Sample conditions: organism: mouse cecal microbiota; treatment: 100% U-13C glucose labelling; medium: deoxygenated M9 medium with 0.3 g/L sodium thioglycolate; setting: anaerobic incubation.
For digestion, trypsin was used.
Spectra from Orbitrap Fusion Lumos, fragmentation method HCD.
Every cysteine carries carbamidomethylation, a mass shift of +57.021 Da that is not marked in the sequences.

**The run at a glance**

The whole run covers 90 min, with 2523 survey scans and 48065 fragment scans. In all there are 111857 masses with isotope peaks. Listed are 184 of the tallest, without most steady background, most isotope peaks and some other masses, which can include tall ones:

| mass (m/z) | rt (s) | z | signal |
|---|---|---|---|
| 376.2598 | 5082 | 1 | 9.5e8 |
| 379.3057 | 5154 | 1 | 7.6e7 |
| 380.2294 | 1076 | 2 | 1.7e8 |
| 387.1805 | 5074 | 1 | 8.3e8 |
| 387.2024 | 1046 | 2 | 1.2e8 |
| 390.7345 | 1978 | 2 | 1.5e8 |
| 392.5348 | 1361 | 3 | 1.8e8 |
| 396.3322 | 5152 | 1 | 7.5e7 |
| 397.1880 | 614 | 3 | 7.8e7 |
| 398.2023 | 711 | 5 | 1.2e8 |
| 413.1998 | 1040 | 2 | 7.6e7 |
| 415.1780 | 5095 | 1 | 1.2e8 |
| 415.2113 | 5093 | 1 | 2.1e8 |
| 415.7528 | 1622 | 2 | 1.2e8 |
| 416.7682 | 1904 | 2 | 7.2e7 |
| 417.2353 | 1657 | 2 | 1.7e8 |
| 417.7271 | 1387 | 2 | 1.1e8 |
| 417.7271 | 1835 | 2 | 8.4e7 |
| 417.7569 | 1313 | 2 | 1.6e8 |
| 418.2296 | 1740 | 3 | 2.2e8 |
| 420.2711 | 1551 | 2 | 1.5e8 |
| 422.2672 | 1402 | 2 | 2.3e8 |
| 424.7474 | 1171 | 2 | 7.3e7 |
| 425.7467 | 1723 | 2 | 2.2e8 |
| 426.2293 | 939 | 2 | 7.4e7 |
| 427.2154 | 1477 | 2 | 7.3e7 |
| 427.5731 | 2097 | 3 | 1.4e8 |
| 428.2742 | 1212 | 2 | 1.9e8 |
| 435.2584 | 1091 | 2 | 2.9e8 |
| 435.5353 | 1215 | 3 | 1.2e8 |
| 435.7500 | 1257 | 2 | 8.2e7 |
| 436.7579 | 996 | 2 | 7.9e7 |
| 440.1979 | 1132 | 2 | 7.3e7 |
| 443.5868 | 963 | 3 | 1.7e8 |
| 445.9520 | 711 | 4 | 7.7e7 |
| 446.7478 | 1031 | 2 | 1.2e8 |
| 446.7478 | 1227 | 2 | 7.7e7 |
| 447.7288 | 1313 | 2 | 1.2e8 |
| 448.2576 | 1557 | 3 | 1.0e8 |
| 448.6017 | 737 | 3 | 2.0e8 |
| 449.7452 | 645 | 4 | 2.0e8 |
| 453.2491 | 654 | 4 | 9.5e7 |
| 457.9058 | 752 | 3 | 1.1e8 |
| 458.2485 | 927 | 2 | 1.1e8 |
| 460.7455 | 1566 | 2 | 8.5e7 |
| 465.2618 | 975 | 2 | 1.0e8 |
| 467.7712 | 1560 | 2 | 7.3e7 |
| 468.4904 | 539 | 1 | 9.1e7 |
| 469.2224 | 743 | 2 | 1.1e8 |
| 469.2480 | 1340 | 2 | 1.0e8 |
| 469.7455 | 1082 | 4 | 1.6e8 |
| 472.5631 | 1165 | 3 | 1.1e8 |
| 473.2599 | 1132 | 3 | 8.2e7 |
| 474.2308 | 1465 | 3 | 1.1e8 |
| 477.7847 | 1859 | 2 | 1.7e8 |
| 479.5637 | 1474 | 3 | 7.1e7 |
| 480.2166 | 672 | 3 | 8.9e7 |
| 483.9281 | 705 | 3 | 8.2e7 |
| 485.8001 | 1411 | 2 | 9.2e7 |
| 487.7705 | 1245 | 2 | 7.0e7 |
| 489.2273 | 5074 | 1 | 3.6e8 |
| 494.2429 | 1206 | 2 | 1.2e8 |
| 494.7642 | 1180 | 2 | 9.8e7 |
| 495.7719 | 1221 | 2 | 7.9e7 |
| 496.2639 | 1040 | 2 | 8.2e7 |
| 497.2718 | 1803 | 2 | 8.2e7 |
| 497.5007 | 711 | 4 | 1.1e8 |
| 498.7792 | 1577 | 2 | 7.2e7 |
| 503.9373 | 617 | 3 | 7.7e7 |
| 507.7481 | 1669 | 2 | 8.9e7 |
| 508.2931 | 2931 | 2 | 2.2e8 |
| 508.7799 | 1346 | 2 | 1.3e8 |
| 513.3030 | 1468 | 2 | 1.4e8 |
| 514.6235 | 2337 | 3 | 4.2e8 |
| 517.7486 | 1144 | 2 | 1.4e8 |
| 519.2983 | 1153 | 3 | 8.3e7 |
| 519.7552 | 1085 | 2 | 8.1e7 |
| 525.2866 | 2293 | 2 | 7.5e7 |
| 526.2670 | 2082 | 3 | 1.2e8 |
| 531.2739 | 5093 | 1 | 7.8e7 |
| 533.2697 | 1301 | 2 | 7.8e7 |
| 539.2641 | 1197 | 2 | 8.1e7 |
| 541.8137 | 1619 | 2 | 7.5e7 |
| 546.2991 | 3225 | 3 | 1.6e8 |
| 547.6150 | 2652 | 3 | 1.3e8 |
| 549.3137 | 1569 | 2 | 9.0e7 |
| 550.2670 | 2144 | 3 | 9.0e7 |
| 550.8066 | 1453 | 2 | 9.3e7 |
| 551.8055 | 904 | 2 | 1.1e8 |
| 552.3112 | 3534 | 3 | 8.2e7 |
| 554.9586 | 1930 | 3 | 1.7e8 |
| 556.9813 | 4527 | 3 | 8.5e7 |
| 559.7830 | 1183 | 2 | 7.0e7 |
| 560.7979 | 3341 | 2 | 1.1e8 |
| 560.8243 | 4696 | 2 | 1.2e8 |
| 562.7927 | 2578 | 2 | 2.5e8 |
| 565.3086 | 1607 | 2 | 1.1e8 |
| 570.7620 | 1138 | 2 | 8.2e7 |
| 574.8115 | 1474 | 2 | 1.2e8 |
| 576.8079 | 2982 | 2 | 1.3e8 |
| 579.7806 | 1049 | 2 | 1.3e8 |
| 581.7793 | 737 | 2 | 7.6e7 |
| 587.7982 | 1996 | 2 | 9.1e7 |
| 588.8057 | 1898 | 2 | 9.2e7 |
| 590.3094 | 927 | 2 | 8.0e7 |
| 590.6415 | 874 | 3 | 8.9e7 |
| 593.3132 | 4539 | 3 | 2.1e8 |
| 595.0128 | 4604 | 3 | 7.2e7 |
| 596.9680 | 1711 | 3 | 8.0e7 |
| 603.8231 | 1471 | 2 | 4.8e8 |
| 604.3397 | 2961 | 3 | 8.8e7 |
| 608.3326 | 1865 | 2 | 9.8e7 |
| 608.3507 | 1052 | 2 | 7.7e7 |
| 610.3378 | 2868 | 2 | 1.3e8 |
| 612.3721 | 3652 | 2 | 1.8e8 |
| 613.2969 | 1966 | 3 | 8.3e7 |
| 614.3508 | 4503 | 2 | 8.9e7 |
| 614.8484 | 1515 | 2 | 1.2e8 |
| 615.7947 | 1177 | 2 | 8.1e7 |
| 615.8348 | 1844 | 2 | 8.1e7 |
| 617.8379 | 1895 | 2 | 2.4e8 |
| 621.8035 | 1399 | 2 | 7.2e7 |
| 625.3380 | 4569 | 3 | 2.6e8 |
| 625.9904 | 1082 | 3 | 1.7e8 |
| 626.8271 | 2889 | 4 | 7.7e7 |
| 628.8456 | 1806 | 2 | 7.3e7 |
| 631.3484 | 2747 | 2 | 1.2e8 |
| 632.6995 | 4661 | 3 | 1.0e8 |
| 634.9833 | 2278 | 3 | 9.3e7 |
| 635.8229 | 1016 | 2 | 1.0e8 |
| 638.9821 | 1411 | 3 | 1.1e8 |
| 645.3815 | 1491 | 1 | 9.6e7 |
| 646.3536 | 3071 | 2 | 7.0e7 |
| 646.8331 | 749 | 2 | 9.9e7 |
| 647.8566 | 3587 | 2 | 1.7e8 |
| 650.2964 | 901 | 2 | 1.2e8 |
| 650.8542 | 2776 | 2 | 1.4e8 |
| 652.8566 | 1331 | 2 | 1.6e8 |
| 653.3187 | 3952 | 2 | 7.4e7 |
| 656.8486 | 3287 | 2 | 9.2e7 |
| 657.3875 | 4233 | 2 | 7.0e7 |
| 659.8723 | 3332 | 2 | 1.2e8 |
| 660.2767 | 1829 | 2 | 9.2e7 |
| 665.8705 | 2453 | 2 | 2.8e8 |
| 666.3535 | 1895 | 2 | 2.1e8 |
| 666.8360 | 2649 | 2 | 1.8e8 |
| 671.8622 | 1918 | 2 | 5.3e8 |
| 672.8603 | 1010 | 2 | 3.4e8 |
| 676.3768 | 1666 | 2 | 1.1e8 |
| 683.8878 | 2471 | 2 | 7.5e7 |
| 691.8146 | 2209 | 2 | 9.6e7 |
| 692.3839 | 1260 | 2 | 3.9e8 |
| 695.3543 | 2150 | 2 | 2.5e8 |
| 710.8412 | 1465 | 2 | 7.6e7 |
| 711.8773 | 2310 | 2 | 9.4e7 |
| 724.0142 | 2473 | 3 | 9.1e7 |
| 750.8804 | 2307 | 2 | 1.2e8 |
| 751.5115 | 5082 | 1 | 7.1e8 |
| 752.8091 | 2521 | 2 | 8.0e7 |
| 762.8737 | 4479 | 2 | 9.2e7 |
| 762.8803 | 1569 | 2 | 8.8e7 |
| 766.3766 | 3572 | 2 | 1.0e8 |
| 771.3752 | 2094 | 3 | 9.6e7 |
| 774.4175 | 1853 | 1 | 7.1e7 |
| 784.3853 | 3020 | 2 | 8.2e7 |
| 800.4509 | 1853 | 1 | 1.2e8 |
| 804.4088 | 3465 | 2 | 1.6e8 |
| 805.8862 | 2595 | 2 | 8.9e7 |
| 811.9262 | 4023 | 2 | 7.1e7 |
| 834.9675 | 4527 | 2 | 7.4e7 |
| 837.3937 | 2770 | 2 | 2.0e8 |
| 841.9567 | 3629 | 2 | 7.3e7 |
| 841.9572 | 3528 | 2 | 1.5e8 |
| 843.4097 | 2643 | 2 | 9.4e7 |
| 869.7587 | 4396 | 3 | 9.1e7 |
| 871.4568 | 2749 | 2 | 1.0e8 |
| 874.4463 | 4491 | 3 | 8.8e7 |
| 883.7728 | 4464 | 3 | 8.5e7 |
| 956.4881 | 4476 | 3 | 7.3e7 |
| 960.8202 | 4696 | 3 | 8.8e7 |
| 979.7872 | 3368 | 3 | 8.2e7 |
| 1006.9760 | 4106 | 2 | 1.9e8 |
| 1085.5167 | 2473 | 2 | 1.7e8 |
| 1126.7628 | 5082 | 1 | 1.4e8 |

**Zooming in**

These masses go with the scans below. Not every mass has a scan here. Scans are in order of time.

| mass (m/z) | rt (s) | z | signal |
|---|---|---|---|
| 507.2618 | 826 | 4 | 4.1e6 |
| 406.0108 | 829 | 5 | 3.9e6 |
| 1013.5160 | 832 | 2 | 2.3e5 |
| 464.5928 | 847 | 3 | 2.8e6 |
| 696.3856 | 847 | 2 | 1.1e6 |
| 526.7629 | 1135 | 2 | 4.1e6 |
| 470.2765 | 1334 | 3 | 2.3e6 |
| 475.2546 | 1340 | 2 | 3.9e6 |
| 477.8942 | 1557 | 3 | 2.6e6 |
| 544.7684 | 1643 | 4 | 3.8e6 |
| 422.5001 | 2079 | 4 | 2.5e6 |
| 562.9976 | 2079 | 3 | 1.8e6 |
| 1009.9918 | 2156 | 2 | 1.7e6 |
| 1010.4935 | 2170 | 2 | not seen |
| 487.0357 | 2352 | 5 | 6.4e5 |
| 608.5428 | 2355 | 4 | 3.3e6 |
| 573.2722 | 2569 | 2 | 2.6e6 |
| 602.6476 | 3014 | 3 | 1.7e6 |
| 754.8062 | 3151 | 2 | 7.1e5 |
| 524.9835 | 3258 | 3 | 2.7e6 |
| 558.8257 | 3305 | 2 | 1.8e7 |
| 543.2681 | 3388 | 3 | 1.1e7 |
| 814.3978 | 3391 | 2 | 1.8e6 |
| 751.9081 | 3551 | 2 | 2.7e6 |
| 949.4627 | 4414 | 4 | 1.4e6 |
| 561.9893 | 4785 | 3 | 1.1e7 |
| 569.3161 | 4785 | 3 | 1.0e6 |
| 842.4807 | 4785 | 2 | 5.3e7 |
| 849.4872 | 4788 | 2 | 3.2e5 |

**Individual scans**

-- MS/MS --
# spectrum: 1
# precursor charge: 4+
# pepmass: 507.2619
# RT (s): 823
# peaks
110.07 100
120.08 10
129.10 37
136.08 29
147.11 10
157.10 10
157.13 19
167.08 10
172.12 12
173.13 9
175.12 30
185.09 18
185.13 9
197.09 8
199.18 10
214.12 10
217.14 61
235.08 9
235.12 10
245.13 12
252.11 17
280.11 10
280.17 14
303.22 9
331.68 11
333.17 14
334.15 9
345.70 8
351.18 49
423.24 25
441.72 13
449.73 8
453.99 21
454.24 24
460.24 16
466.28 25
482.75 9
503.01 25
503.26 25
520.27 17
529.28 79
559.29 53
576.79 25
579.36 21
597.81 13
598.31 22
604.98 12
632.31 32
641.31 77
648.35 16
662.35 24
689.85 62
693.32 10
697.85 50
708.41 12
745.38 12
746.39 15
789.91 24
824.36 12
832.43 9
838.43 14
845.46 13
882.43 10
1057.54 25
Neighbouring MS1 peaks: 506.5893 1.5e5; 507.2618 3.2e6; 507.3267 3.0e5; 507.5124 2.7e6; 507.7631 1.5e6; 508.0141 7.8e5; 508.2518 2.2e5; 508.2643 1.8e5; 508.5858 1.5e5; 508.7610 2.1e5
Interpretation: VNHPSLPSHPDHELYKR
Reliability: 0.99
Peak assignments: 175.12 -> y_1; 303.22 -> y_2; 466.28 -> y_3; 579.36 -> y_4; 708.41 -> y_5; 845.46 -> y_6; 423.24 -> y_6++; 1057.54 -> y_8; 529.28 -> y_8++; 597.81 -> y_9++; 689.85 -> y_11++; 460.24 -> y_11+++; 746.39 -> y_12++; 789.91 -> y_13++; 838.43 -> y_14++; 559.29 -> y_14+++; 604.98 -> y_15+++; 453.99 -> y_15++++; 214.12 -> b_2; 351.18 -> b_3; 648.35 -> b_6; 832.43 -> b_8; 345.70 -> y_5-H2O++; 520.27 -> y_8-H2O++; 197.09 -> b_2-NH3; 333.17 -> b_3-H2O; 334.15 -> b_3-NH3; 503.01 -> precursor-NH3++++; 157.10 -> int(PS-CO); 167.08 -> int(PS-H2O); 185.09 -> int(PS); 235.12 -> int(HP); 252.11 -> int(NH); 110.07 -> imm. H; 136.08 -> imm. Y; 454.24 -> y_15++++ iso1; 503.26 -> precursor-NH3++++ iso1

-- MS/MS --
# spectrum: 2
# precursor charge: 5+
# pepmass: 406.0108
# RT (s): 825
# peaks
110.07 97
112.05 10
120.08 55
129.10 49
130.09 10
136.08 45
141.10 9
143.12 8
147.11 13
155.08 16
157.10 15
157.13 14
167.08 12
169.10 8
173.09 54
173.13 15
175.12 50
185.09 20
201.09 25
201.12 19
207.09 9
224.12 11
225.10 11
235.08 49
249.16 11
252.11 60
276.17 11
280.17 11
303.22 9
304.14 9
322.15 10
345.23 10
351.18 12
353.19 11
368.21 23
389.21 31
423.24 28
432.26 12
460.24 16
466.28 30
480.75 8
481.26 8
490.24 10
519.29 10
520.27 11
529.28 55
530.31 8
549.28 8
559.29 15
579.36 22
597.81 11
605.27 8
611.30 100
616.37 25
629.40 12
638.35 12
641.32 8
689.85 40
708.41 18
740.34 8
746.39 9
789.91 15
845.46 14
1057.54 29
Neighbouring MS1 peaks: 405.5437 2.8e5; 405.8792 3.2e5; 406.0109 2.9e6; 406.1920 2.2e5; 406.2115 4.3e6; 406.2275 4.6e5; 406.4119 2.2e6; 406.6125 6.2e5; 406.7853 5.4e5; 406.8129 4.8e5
The same neutral mass as scan 1, in a different charge state and at about the same time. Recurring here: that scan's y_8, y_8++, y_9++, y_11++, y_11+++, y_12++, y_13++ and y_14+++.
Interpretation: VNHPSLPSHPDHELYKR
Reliability: 0.99
Peak assignments: 175.12 -> y_1; 303.22 -> y_2; 466.28 -> y_3; 579.36 -> y_4; 708.41 -> y_5; 845.46 -> y_6; 423.24 -> y_6++; 480.75 -> y_7++; 1057.54 -> y_8; 529.28 -> y_8++; 353.19 -> y_8+++; 597.81 -> y_9++; 641.32 -> y_10++; 689.85 -> y_11++; 460.24 -> y_11+++; 746.39 -> y_12++; 789.91 -> y_13++; 559.29 -> y_14+++; 351.18 -> b_3; 520.27 -> y_8-H2O++; 157.10 -> int(PS-CO); 167.08 -> int(PS-H2O); 173.13 -> int(SL-CO); 185.09 -> int(PS); 201.12 -> int(SL); 207.09 -> int(SH-H2O); 224.12 -> int(NH-CO); 225.10 -> int(SH); 252.11 -> int(NH); 304.14 -> int(HPS-H2O); 322.15 -> int(HPS); 110.07 -> imm. H; 136.08 -> imm. Y

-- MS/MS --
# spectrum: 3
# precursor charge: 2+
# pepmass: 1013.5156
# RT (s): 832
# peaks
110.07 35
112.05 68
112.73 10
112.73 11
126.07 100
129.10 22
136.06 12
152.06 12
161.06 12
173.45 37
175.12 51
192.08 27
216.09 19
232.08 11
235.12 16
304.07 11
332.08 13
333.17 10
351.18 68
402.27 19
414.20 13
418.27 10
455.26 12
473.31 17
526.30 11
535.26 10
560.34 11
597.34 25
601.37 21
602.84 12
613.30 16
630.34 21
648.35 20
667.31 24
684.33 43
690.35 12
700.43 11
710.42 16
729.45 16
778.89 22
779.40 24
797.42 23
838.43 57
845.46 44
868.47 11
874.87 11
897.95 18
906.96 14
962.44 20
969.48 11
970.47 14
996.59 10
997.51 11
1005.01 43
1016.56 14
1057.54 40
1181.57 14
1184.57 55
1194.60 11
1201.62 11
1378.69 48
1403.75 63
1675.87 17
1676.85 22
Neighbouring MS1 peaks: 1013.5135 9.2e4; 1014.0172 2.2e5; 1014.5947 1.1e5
Same neutral mass as scan 2, at another charge and at about the same time. The peaks in common include that scan's b_3, y_1, y_6 and y_8.
Interpretation: VNHPSLPSHPDHELYKR
Reliability: 0.99
Peak assignments: 175.12 -> y_1; 845.46 -> y_6; 1057.54 -> y_8; 1194.60 -> y_9; 1378.69 -> y_11; 1675.87 -> y_14; 838.43 -> y_14++; 906.96 -> y_15++; 351.18 -> b_3; 535.26 -> b_5; 648.35 -> b_6; 1181.57 -> b_11; 897.95 -> y_15-H2O++; 333.17 -> b_3-H2O; 630.34 -> b_6-H2O; 1005.01 -> precursor-NH3++; 110.07 -> imm. H

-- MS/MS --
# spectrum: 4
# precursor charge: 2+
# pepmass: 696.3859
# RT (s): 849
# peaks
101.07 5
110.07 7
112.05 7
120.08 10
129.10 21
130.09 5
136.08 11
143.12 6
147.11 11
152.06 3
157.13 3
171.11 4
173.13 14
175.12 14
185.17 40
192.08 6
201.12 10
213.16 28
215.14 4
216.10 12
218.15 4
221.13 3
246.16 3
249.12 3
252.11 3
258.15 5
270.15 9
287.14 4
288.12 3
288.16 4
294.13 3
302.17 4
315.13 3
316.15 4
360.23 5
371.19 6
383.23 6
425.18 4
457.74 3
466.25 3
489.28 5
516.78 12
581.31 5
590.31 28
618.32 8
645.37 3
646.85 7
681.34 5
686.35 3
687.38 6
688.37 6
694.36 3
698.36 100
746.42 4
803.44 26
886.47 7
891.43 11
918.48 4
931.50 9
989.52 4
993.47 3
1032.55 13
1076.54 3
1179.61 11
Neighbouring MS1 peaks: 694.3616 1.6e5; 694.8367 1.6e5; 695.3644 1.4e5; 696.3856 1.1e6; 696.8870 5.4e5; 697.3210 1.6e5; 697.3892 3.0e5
Interpretation: VIFTQGKESGVAR
Reliability: 0.99
Peak assignments: 175.12 -> y_1; 246.16 -> y_2; 489.28 -> y_5; 618.32 -> y_6; 746.42 -> y_7; 803.44 -> y_8; 931.50 -> y_9; 466.25 -> y_9++; 1032.55 -> y_10; 516.78 -> y_10++; 1179.61 -> y_11; 590.31 -> y_11++; 646.85 -> y_12++; 213.16 -> b_2; 360.23 -> b_3; 457.74 -> y_9-NH3++; 581.31 -> y_11-H2O++; 886.47 -> b_8-NH3; 185.17 -> a_2; 687.38 -> precursor-H2O++; 143.12 -> int(VA-CO); 171.11 -> int(VA); 221.13 -> int(FT-CO); 249.12 -> int(FT); 258.15 -> int(KE); 287.14 -> int(TQG); 101.07 -> imm. Q; 120.08 -> imm. F

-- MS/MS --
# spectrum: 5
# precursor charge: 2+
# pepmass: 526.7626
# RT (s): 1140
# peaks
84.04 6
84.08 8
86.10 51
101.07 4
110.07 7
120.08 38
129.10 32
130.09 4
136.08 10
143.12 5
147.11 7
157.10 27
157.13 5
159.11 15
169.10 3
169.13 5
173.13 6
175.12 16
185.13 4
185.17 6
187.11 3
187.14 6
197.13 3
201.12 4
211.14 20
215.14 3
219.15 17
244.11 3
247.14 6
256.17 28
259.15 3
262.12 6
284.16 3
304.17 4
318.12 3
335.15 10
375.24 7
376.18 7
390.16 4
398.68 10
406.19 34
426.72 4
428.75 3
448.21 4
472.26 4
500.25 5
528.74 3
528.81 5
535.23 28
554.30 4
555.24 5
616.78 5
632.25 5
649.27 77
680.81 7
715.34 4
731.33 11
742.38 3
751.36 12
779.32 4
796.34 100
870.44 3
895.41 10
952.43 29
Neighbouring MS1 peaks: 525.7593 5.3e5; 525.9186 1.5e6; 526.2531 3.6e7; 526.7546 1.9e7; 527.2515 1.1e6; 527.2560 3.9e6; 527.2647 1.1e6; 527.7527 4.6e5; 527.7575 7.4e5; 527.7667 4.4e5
Interpretation: STIPVGYCR
Reliability: 0.65
Peak assignments: 175.12 -> y_1; 335.15 -> y_2; 555.24 -> y_4; 751.36 -> y_6; 376.18 -> y_6++; 318.12 -> y_2-NH3; 284.16 -> b_3-H2O; 86.10 -> imm. L/I; 136.08 -> imm. Y

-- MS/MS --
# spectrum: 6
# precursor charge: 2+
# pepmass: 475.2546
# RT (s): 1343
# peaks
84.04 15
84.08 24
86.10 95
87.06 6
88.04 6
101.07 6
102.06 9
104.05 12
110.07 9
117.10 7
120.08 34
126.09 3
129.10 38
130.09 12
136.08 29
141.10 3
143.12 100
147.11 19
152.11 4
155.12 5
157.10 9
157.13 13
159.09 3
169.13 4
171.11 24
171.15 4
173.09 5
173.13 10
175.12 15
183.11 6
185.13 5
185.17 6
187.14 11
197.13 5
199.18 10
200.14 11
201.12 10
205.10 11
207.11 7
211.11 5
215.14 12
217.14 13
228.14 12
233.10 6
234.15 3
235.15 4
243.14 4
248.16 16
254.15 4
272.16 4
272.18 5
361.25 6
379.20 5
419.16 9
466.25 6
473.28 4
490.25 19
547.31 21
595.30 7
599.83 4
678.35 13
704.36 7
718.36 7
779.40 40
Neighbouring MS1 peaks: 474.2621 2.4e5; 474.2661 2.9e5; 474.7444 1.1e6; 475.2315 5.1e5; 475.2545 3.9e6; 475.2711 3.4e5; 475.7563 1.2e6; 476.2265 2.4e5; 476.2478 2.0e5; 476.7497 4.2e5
Interpretation: AVTMADITK
Reliability: 0.98
Peak assignments: 147.11 -> y_1; 248.16 -> y_2; 361.25 -> y_3; 547.31 -> y_5; 678.35 -> y_6; 779.40 -> y_7; 171.11 -> b_2; 272.16 -> b_3; 129.10 -> y_1-H2O; 130.09 -> y_1-NH3; 254.15 -> b_3-H2O; 143.12 -> a_2; 466.25 -> precursor-H2O++; 173.13 -> int(VT-CO); 183.11 -> int(VT-H2O); 187.14 -> int(IT-CO); 197.13 -> int(IT-H2O); 201.12 -> int(VT); 205.10 -> int(TM-CO); 215.14 -> int(IT); 233.10 -> int(TM); 419.16 -> int(TMAD); 84.08 -> imm. K-NH3; 86.10 -> imm. L/I; 88.04 -> imm. D; 104.05 -> imm. M

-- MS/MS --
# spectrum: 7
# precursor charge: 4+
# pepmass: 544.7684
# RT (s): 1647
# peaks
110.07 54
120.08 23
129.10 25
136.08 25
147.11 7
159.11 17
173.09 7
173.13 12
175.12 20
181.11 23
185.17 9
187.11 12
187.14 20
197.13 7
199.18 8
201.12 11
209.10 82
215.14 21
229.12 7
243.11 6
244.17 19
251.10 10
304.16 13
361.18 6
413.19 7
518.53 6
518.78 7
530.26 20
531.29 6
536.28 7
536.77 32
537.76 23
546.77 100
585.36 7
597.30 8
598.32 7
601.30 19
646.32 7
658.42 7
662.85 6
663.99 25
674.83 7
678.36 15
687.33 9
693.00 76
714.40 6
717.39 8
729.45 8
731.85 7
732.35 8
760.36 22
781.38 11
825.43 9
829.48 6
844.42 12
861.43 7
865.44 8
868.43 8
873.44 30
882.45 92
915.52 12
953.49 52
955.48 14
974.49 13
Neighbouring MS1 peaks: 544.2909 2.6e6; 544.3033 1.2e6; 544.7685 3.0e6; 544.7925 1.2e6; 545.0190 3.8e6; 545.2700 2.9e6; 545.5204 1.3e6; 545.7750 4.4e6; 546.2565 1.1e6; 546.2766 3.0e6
Interpretation: unassigned

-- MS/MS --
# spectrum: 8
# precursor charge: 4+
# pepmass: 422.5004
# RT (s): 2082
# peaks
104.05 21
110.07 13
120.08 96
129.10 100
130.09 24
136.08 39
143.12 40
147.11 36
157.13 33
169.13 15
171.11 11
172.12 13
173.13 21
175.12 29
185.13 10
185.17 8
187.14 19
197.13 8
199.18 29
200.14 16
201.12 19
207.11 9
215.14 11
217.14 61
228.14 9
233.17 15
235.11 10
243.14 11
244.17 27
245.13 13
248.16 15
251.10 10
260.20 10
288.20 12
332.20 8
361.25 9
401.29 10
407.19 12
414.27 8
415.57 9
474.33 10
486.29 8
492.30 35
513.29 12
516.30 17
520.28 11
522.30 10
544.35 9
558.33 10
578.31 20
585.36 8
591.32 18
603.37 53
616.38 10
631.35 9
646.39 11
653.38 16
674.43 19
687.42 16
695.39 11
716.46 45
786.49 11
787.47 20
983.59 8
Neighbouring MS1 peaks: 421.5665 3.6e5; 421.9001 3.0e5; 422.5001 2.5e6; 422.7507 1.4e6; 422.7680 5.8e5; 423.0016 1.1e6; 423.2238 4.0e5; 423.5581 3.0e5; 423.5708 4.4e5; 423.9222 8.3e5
Interpretation: IALKYDPVDKVNAIK
Reliability: 0.99
Peak assignments: 147.11 -> y_1; 260.20 -> y_2; 544.35 -> y_5; 787.47 -> y_7; 983.59 -> y_9; 492.30 -> y_9++; 631.35 -> y_11++; 695.39 -> y_12++; 185.13 -> b_2; 129.10 -> y_1-H2O; 130.09 -> y_1-NH3; 157.13 -> a_2; 136.08 -> imm. Y

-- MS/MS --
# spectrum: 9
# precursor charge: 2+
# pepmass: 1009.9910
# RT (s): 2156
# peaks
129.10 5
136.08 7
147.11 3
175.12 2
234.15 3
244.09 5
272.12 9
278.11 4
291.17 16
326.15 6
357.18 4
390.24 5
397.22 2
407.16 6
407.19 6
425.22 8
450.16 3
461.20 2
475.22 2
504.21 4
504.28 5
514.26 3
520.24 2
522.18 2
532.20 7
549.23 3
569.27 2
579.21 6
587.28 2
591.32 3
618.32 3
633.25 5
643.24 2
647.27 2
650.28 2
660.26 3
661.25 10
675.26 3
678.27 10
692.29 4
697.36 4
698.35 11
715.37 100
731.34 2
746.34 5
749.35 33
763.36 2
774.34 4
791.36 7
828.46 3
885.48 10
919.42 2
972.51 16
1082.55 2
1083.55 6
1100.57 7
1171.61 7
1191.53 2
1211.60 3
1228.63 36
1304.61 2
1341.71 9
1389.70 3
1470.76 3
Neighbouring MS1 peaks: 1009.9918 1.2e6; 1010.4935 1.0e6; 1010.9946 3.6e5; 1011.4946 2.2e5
Interpretation: VGDYNEIGAQSGIPNNVGSK
Reliability: 0.99
Peak assignments: 147.11 -> y_1; 234.15 -> y_2; 291.17 -> y_3; 390.24 -> y_4; 504.28 -> y_5; 618.32 -> y_6; 715.37 -> y_7; 828.46 -> y_8; 885.48 -> y_9; 972.51 -> y_10; 1100.57 -> y_11; 1171.61 -> y_12; 1228.63 -> y_13; 1341.71 -> y_14; 1470.76 -> y_15; 272.12 -> b_3; 549.23 -> b_5; 678.27 -> b_6; 791.36 -> b_7; 919.42 -> b_9; 1191.53 -> b_12; 1304.61 -> b_13; 697.36 -> y_7-H2O; 698.35 -> y_7-NH3; 1083.55 -> y_11-NH3; 1211.60 -> y_13-NH3; 532.20 -> b_5-NH3; 660.26 -> b_6-H2O; 661.25 -> b_6-NH3; 774.34 -> b_7-NH3; 129.10 -> a_2; 650.28 -> a_6; 763.36 -> a_7; 244.09 -> int(NE); 278.11 -> int(YN); 326.15 -> int(PNN); 357.18 -> int(NEI); 407.16 -> int(YNE); 425.22 -> int(PNNV); 450.16 -> int(GDYN); 520.24 -> int(YNEI); 522.18 -> int(DYNE); 569.27 -> int(PNNVGS); 136.08 -> imm. Y

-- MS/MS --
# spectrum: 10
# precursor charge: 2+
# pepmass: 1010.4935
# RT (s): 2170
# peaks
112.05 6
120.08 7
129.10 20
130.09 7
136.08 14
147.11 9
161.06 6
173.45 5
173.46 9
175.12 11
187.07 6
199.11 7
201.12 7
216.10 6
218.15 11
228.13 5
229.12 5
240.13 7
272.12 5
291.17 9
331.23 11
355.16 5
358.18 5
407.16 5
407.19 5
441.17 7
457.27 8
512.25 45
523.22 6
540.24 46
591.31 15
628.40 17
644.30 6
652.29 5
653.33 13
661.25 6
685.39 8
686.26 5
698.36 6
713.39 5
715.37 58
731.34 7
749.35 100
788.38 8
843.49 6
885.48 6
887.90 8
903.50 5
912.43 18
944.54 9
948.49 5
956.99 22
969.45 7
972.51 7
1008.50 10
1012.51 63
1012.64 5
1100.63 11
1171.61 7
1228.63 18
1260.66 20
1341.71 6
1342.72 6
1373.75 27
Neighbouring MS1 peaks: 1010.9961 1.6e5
Interpretation: VGDYNEIGAQSGIPNNVGSK at M+1
Reliability: 0.90
Peak assignments: 147.11 -> y_1; 291.17 -> y_3; 715.37 -> y_7; 885.48 -> y_9; 972.51 -> y_10; 1171.61 -> y_12; 1228.63 -> y_13; 1341.71 -> y_14; 272.12 -> b_3; 130.09 -> y_1-NH3; 661.25 -> b_6-NH3; 129.10 -> a_2; 407.16 -> int(YNE); 136.08 -> imm. Y; 1342.72 -> y_14 iso1

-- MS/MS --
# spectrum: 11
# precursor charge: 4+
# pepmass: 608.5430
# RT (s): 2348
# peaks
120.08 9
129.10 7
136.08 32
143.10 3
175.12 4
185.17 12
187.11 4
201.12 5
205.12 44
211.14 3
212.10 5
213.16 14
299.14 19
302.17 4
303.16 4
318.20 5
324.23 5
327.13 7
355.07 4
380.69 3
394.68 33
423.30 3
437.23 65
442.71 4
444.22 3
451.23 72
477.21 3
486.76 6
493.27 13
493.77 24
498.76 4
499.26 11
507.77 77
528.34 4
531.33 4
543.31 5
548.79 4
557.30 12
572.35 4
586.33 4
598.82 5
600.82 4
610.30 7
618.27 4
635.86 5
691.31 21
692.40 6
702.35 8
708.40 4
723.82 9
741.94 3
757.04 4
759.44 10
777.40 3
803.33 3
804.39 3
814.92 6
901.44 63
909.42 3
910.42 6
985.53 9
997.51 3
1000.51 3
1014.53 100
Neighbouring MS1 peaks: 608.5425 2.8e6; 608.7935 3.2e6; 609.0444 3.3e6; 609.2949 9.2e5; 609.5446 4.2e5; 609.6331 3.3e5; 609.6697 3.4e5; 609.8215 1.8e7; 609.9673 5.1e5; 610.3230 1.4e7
Interpretation: YYAMHHPFTSPNPEDIDKLR
Reliability: 0.90
Peak assignments: 175.12 -> y_1; 531.33 -> y_4; 759.44 -> y_6; 985.53 -> y_8; 493.27 -> y_8++; 598.82 -> y_10++; 814.92 -> y_14++; 702.35 -> y_18+++; 327.13 -> b_2; 803.33 -> b_6; 618.27 -> b_10++; 723.82 -> b_12++; 299.14 -> a_2; 120.08 -> imm. F; 136.08 -> imm. Y

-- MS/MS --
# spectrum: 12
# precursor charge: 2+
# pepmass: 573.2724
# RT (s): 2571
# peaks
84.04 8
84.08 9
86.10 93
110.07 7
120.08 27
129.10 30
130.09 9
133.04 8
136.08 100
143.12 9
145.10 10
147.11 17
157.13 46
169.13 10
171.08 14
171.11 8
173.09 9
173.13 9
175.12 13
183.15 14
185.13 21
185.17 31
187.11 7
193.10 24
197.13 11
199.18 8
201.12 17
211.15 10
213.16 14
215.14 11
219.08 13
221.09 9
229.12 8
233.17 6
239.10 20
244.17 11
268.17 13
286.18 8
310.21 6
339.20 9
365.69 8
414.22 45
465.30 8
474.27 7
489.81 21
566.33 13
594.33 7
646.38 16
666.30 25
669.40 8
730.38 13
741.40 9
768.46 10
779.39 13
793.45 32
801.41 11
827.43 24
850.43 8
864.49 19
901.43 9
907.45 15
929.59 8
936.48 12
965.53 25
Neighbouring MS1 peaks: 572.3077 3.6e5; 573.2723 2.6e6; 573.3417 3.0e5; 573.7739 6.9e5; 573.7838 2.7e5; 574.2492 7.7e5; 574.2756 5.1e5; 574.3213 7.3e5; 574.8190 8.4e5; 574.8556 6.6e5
Interpretation: EHAAWAIAGYG
Reliability: 0.45
Peak assignments: 239.10 -> y_2; 666.30 -> b_6; 779.39 -> b_7; 850.43 -> b_8; 907.45 -> b_9; 221.09 -> y_2-H2O; 84.04 -> imm. E-H2O; 86.10 -> imm. L/I; 110.07 -> imm. H; 136.08 -> imm. Y

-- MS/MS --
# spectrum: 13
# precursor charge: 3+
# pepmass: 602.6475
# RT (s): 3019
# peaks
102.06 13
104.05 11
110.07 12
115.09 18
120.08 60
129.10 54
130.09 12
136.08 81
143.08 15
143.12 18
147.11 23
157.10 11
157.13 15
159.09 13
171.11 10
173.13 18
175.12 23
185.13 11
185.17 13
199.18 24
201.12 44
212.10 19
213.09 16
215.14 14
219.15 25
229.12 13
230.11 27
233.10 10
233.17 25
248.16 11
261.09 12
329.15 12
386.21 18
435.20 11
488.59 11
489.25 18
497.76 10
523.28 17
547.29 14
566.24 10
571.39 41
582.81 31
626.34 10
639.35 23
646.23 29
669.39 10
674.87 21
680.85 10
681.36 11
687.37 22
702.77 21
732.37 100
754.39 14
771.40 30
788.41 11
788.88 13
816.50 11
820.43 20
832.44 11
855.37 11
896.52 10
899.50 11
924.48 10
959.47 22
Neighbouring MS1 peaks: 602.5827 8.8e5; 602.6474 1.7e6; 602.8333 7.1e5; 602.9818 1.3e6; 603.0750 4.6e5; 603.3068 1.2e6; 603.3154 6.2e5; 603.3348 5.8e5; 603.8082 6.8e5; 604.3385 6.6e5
Interpretation: AASLPDVDFETLKNASK
Reliability: 0.90
Peak assignments: 147.11 -> y_1; 626.34 -> y_11++; 732.37 -> y_13++; 832.44 -> y_15++; 143.08 -> b_2; 230.11 -> b_3; 129.10 -> y_1-H2O; 130.09 -> y_1-NH3; 212.10 -> b_3-H2O; 115.09 -> a_2; 102.06 -> imm. E; 120.08 -> imm. F

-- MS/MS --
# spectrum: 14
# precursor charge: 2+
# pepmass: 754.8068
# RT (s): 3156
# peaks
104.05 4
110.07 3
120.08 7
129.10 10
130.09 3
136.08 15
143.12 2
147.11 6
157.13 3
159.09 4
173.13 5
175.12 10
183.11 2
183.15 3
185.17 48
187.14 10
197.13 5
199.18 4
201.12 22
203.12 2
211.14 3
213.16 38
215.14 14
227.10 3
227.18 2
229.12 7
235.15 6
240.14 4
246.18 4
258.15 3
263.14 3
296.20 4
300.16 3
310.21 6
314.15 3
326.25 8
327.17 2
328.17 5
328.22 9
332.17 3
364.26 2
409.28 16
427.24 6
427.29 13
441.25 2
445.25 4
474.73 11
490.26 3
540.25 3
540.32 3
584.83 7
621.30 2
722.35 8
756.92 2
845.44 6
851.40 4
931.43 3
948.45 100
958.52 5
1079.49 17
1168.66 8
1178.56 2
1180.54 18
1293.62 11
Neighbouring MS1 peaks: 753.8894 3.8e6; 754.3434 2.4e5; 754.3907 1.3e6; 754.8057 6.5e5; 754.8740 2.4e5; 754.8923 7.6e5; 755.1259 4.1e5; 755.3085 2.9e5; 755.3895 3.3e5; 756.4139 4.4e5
Interpretation: DLADDYYDFDEK
Reliability: 0.90
Peak assignments: 147.11 -> y_1; 229.12 -> b_2; 300.16 -> b_3; 129.10 -> y_1-H2O; 130.09 -> y_1-NH3; 258.15 -> y_2-H2O; 201.12 -> a_2; 120.08 -> imm. F; 136.08 -> imm. Y
Likely also present: VIITMPETMSVER [z=2] - 175.12 -> y_1; 213.16 -> b_2; 326.25 -> b_3; 427.29 -> b_4; 490.26 -> y_4; 621.30 -> y_5; 722.35 -> y_6; 851.40 -> y_7; 948.45 -> y_8; 1079.49 -> y_9; 1180.54 -> y_10; 1293.62 -> y_11

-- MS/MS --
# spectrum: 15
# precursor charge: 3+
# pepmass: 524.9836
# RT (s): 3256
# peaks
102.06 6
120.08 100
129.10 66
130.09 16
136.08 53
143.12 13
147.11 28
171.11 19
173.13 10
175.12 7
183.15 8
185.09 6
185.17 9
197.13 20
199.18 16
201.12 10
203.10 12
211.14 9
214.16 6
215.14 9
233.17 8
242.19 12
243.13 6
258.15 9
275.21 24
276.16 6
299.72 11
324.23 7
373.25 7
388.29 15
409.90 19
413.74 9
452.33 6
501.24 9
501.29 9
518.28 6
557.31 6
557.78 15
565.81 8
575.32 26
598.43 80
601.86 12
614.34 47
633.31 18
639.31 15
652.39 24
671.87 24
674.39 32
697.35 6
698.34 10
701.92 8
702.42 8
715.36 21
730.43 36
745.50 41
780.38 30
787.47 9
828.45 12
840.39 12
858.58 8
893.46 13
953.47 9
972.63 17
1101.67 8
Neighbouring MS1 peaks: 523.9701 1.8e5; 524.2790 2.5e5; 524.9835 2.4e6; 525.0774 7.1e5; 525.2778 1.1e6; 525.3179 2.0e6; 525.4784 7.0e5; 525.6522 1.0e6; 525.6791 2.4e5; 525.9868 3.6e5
Interpretation: IGVTTENIFPIIKK
Reliability: 0.99
Peak assignments: 147.11 -> y_1; 275.21 -> y_2; 388.29 -> y_3; 598.43 -> y_5; 299.72 -> y_5++; 745.50 -> y_6; 373.25 -> y_6++; 858.58 -> y_7; 972.63 -> y_8; 1101.67 -> y_9; 601.86 -> y_10++; 652.39 -> y_11++; 701.92 -> y_12++; 730.43 -> y_13++; 171.11 -> b_2; 715.36 -> b_7; 828.45 -> b_8; 129.10 -> y_1-H2O; 130.09 -> y_1-NH3; 697.35 -> b_7-H2O; 698.34 -> b_7-NH3; 143.12 -> a_2; 242.19 -> a_3; 173.13 -> int(VT-CO); 183.15 -> int(PI-CO); 185.09 -> int(TT-H2O); 201.12 -> int(VT); 203.10 -> int(TT); 211.14 -> int(PI); 258.15 -> int(GVT); 324.23 -> int(PII); 452.33 -> int(PIIK); 102.06 -> imm. E; 120.08 -> imm. F; 702.42 -> y_12++ iso1

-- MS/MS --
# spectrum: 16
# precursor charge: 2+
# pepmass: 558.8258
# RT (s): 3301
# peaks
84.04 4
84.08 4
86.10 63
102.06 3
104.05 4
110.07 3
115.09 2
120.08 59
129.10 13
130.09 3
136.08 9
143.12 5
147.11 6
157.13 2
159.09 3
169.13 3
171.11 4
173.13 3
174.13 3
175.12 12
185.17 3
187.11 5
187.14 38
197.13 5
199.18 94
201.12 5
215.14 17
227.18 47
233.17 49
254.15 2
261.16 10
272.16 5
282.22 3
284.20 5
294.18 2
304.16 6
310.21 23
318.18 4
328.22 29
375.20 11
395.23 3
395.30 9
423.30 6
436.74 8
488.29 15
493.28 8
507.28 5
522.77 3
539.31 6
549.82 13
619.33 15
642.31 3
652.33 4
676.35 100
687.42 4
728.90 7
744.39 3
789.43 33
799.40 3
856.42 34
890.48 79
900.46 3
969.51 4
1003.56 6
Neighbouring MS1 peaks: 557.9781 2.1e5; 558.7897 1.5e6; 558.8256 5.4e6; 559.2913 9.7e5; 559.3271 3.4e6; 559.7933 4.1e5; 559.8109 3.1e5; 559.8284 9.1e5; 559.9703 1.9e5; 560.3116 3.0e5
Interpretation: LLTLGMIAER
Reliability: 0.99
Peak assignments: 175.12 -> y_1; 304.16 -> y_2; 375.20 -> y_3; 488.29 -> y_4; 619.33 -> y_5; 676.35 -> y_6; 789.43 -> y_7; 890.48 -> y_8; 1003.56 -> y_9; 227.18 -> b_2; 328.22 -> b_3; 436.74 -> y_8-H2O++; 493.28 -> y_9-H2O++; 310.21 -> b_3-H2O; 423.30 -> b_4-H2O; 199.18 -> a_2; 549.82 -> precursor-H2O++; 143.12 -> int(LG-CO); 171.11 -> int(LG); 187.14 -> int(LT-CO); 197.13 -> int(LT-H2O); 215.14 -> int(LT); 254.15 -> int(TLG-H2O); 272.16 -> int(TLG); 84.04 -> imm. E-H2O; 86.10 -> imm. L/I; 102.06 -> imm. E; 104.05 -> imm. M
Likely also present: FLGFEQTFK [z=2] - 147.11 -> y_1; 261.16 -> b_2; 294.18 -> y_2; 318.18 -> b_3; 395.23 -> y_3; 652.33 -> y_5; 799.40 -> y_6; 856.42 -> y_7; 969.51 -> y_8

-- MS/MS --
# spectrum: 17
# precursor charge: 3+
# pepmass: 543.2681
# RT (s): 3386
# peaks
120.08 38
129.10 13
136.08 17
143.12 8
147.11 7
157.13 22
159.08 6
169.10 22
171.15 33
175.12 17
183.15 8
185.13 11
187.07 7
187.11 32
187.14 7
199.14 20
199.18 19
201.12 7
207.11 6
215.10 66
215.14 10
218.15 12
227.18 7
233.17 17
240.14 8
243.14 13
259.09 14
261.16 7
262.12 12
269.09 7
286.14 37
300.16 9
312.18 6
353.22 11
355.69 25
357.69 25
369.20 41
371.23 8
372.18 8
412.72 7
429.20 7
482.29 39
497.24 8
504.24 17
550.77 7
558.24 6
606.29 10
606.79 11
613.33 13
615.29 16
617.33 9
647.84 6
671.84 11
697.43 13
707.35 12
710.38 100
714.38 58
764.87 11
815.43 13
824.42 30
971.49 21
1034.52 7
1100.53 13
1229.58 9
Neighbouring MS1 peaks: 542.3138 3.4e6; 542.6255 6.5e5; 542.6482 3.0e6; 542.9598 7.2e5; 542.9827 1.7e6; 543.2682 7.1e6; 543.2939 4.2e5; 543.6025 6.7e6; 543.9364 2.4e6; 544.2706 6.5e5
Interpretation: VDALEEFNPMLGHR
Reliability: 0.99
Peak assignments: 175.12 -> y_1; 312.18 -> y_2; 369.20 -> y_3; 482.29 -> y_4; 613.33 -> y_5; 710.38 -> y_6; 355.69 -> y_6++; 824.42 -> y_7; 412.72 -> y_7++; 971.49 -> y_8; 1100.53 -> y_9; 550.77 -> y_9++; 1229.58 -> y_10; 615.29 -> y_10++; 671.84 -> y_11++; 707.35 -> y_12++; 764.87 -> y_13++; 215.10 -> b_2; 286.14 -> b_3; 606.29 -> y_10-H2O++; 187.11 -> a_2; 157.13 -> int(AL-CO); 159.08 -> int(DA-CO); 185.13 -> int(AL); 187.07 -> int(DA); 215.14 -> int(LE-CO); 243.14 -> int(LE); 259.09 -> int(EE); 262.12 -> int(FN); 300.16 -> int(DAL); 372.18 -> int(LEE); 429.20 -> int(DALE); 120.08 -> imm. F; 606.79 -> y_10-H2O++ iso1
Likely also present: VVVTGLGALTPIGNDAK [z=3] - 147.11 -> y_1; 199.14 -> b_2; 218.15 -> y_2; 504.24 -> y_5; 617.33 -> y_6; 697.43 -> b_8; 714.38 -> y_7; 815.43 -> y_8

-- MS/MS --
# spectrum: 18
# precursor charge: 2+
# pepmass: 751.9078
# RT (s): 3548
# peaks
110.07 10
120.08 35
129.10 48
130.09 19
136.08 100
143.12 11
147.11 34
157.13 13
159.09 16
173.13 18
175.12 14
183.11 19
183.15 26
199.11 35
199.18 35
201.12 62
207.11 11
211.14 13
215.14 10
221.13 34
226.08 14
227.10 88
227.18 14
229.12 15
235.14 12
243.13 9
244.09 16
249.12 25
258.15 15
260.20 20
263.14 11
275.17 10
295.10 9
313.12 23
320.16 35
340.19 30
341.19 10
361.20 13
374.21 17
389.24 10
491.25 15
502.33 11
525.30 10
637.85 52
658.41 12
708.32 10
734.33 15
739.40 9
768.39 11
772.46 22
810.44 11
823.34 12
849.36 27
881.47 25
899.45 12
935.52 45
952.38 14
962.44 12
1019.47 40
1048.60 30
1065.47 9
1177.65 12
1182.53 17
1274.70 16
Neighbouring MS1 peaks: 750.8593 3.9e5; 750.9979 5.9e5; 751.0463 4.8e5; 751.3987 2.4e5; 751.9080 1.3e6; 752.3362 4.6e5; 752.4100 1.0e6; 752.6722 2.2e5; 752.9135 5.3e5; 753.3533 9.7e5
Interpretation: EVPEIYNGVIEIK
Reliability: 0.99
Peak assignments: 147.11 -> y_1; 260.20 -> y_2; 389.24 -> y_3; 502.33 -> y_4; 658.41 -> y_6; 772.46 -> y_7; 935.52 -> y_8; 1048.60 -> y_9; 1177.65 -> y_10; 1274.70 -> y_11; 637.85 -> y_11++; 229.12 -> b_2; 129.10 -> y_1-H2O; 130.09 -> y_1-NH3; 201.12 -> a_2; 340.19 -> int(PEI); 136.08 -> imm. Y

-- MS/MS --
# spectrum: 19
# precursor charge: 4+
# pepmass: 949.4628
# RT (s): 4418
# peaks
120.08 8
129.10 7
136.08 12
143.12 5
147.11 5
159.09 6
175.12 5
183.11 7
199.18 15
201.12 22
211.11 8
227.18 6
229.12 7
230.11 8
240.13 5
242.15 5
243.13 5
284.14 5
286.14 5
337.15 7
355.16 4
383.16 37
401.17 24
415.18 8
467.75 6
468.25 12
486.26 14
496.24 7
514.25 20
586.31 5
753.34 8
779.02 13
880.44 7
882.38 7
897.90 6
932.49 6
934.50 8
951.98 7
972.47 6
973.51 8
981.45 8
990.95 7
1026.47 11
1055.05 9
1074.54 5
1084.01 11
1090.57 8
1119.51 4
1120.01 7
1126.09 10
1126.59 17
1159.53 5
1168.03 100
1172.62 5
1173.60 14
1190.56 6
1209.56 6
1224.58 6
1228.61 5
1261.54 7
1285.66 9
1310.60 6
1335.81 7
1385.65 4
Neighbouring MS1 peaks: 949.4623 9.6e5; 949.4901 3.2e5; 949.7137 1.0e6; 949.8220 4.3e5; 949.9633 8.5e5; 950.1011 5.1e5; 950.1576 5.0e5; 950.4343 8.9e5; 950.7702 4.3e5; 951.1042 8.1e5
Interpretation: LITQLFGEHMYISNATGCSSIWGGPAATSPYTVHK
Reliability: 0.60
Peak assignments: 147.11 -> y_1; 932.49 -> y_8; 586.31 -> y_11++; 1285.66 -> y_13; 227.18 -> b_2; 129.10 -> y_1-H2O; 199.18 -> a_2; 120.08 -> imm. F; 136.08 -> imm. Y; 159.09 -> imm. W

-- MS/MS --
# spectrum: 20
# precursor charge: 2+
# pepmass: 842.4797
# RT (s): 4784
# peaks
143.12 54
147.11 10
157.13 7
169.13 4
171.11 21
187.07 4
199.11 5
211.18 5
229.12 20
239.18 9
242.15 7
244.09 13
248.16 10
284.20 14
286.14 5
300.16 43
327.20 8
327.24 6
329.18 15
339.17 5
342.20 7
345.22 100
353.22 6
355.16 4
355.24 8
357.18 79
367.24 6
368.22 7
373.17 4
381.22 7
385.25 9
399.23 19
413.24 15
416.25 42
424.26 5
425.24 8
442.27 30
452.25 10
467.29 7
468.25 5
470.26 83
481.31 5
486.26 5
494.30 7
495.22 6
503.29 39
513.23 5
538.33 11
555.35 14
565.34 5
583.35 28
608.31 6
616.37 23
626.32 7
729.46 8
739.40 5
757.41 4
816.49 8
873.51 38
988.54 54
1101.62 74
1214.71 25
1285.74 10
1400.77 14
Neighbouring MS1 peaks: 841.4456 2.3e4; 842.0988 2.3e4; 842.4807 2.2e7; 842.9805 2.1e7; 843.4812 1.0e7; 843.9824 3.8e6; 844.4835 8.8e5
Interpretation: GIIDAILDGSILSAPTK
Reliability: 0.99
Peak assignments: 147.11 -> y_1; 248.16 -> y_2; 345.22 -> y_3; 416.25 -> y_4; 503.29 -> y_5; 616.37 -> y_6; 729.46 -> y_7; 816.49 -> y_8; 873.51 -> y_9; 988.54 -> y_10; 1101.62 -> y_11; 1214.71 -> y_12; 1285.74 -> y_13; 1400.77 -> y_14; 171.11 -> b_2; 284.20 -> b_3; 399.23 -> b_4; 470.26 -> b_5; 583.35 -> b_6; 327.20 -> y_3-H2O; 486.26 -> y_5-NH3; 381.22 -> b_4-H2O; 452.25 -> b_5-H2O; 565.34 -> b_6-H2O; 143.12 -> a_2; 442.27 -> a_5; 555.35 -> a_6; 187.07 -> int(DA); 199.11 -> int(PT); 229.12 -> int(ID); 286.14 -> int(LDG); 300.16 -> int(IDA); 342.20 -> int(IID); 357.18 -> int(SAPT); 373.17 -> int(LDGS); 385.25 -> int(ILSA); 413.24 -> int(IIDA)

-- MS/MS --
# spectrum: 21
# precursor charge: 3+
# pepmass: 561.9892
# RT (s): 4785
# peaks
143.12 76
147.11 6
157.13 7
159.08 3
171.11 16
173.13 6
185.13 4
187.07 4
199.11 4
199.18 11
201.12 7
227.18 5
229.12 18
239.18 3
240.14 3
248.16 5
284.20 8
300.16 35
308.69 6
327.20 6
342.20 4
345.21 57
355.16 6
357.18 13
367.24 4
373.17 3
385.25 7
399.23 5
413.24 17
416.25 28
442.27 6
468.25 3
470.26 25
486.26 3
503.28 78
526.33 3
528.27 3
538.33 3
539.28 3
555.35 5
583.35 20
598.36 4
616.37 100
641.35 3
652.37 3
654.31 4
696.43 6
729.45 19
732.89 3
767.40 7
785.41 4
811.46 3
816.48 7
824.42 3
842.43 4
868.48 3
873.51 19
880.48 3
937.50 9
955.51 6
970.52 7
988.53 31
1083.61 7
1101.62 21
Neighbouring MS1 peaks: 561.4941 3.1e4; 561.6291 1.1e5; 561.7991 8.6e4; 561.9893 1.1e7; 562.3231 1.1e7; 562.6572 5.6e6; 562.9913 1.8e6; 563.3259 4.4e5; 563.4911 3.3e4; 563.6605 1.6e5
Same neutral mass as scan 20, in a different charge state and at about the same time. Shared peaks include scan 20's y_4, y_5, y_6, y_7, y_8, y_9, y_10 and y_11.
Interpretation: GIIDAILDGSILSAPTK
Reliability: 0.99
Peak assignments: 147.11 -> y_1; 248.16 -> y_2; 345.21 -> y_3; 416.25 -> y_4; 503.28 -> y_5; 616.37 -> y_6; 308.69 -> y_6++; 729.45 -> y_7; 816.48 -> y_8; 873.51 -> y_9; 988.53 -> y_10; 1101.62 -> y_11; 171.11 -> b_2; 284.20 -> b_3; 399.23 -> b_4; 470.26 -> b_5; 583.35 -> b_6; 696.43 -> b_7; 811.46 -> b_8; 868.48 -> b_9; 955.51 -> b_10; 327.20 -> y_3-H2O; 486.26 -> y_5-NH3; 598.36 -> y_6-H2O; 970.52 -> y_10-H2O; 1083.61 -> y_11-H2O; 937.50 -> b_10-H2O; 143.12 -> a_2; 442.27 -> a_5; 555.35 -> a_6; 157.13 -> int(AI-CO); 159.08 -> int(SA); 173.13 -> int(SI-CO); 185.13 -> int(AI); 187.07 -> int(DA); 199.11 -> int(PT); 199.18 -> int(II-CO); 201.12 -> int(SI); 227.18 -> int(II); 229.12 -> int(ID); 300.16 -> int(IDA); 342.20 -> int(IID); 357.18 -> int(SAPT); 373.17 -> int(LDGS); 385.25 -> int(ILSA); 413.24 -> int(IIDA)

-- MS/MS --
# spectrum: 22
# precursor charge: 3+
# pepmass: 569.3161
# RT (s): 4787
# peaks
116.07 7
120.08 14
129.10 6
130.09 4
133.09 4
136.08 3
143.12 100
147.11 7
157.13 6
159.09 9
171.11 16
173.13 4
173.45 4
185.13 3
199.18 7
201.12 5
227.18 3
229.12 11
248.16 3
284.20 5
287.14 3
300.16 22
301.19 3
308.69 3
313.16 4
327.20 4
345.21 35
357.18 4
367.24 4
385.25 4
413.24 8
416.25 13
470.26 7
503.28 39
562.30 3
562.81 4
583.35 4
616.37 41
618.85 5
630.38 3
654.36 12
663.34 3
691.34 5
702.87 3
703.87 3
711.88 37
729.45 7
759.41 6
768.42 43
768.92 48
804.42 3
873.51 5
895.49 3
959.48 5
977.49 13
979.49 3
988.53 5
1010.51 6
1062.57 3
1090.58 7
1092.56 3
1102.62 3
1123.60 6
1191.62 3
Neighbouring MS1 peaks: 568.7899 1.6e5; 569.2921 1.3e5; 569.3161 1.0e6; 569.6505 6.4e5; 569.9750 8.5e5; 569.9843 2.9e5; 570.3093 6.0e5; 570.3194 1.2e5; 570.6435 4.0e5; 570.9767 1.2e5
Compared with scan 21, this peptide measures about 21.98 Da heavier. Recurring here: scan 21's y_2, y_3, y_4, y_5, y_6, y_6++, y_7 and y_9. Moved by the same mass: scan 21's b_10 to 977.49, y_10 to 1010.51, y_11 to 1123.60.
Interpretation: GIIDAILDGSILSAPTK and a sodium ion in place of a proton (+21.982 Da), position not fixed by the fragments
Reliability: 0.90
Peak assignments: 147.11 -> y_1; 248.16 -> y_2; 345.21 -> y_3; 416.25 -> y_4; 503.28 -> y_5; 616.37 -> y_6; 308.69 -> y_6++; 729.45 -> y_7; 873.51 -> y_9; 1010.51 -> y_10; 1123.60 -> y_11; 562.30 -> y_11++; 618.85 -> y_12++; 654.36 -> y_13++; 711.88 -> y_14++; 768.42 -> y_15++; 171.11 -> b_2; 284.20 -> b_3; 470.26 -> b_5; 583.35 -> b_6; 977.49 -> b_10; 1090.58 -> b_11; 129.10 -> y_1-H2O; 130.09 -> y_1-NH3; 116.07 -> y_2-NH3++; 327.20 -> y_3-H2O; 702.87 -> y_14-H2O++; 759.41 -> y_15-H2O++; 959.48 -> b_10-H2O; 143.12 -> a_2; 157.13 -> int(AI-CO); 173.13 -> int(SI-CO); 185.13 -> int(AI); 199.18 -> int(II-CO); 201.12 -> int(SI); 227.18 -> int(II); 229.12 -> int(ID); 300.16 -> int(IDA); 357.18 -> int(SAPT); 385.25 -> int(ILSA); 413.24 -> int(IIDA); 768.92 -> y_15++ iso1

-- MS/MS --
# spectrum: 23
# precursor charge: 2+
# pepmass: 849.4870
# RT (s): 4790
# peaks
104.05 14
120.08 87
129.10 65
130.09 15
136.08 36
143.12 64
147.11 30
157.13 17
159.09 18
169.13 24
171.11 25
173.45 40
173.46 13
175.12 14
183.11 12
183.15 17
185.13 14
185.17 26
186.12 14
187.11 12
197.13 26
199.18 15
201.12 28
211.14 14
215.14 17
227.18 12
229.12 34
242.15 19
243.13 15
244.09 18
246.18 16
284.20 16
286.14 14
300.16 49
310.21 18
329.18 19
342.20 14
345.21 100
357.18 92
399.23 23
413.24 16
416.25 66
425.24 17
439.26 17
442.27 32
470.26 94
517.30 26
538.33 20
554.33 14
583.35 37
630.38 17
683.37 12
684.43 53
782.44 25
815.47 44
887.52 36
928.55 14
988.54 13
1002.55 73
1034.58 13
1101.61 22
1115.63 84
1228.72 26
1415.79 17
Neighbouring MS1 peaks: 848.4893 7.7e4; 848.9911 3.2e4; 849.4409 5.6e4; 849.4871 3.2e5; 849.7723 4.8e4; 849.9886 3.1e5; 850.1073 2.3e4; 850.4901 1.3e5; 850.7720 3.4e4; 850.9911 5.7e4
Interpretation: unknown

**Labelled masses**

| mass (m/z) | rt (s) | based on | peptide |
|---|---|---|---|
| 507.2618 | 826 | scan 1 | VNHPSLPSHPDHELYKR |
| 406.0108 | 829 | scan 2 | VNHPSLPSHPDHELYKR |
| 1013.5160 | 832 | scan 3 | VNHPSLPSHPDHELYKR |
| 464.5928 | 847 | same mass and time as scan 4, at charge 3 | VIFTQGKESGVAR |
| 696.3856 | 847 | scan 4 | VIFTQGKESGVAR |
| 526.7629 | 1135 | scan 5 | STIPVGYCR (uncertain) |
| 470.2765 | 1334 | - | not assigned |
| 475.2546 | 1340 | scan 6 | AVTMADITK |
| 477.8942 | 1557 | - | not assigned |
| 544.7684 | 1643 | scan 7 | not assigned |
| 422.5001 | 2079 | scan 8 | IALKYDPVDKVNAIK |
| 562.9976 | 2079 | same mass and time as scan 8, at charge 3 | IALKYDPVDKVNAIK |
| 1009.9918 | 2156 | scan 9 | VGDYNEIGAQSGIPNNVGSK |
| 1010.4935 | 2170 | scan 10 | VGDYNEIGAQSGIPNNVGSK at M+1 |
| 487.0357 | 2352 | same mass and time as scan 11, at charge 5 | YYAMHHPFTSPNPEDIDKLR |
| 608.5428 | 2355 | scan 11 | YYAMHHPFTSPNPEDIDKLR |
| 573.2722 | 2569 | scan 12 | EHAAWAIAGYG (only a guess) |
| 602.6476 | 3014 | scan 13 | AASLPDVDFETLKNASK |
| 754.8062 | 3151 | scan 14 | DLADDYYDFDEK |
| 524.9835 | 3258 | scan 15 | IGVTTENIFPIIKK |
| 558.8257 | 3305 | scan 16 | LLTLGMIAER |
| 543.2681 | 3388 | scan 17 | VDALEEFNPMLGHR |
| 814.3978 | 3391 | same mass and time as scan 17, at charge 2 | VDALEEFNPMLGHR |
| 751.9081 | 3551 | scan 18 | EVPEIYNGVIEIK |
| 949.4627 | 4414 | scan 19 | LITQLFGEHMYISNATGCSSIWGGPAATSPYTVHK (uncertain) |
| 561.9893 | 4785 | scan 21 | GIIDAILDGSILSAPTK |
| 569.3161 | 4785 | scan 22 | GIIDAILDGSILSAPTK plus a sodium ion in place of a proton (+21.982 Da), site not determined |
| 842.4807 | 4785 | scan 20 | GIIDAILDGSILSAPTK |
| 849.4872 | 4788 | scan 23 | not assigned |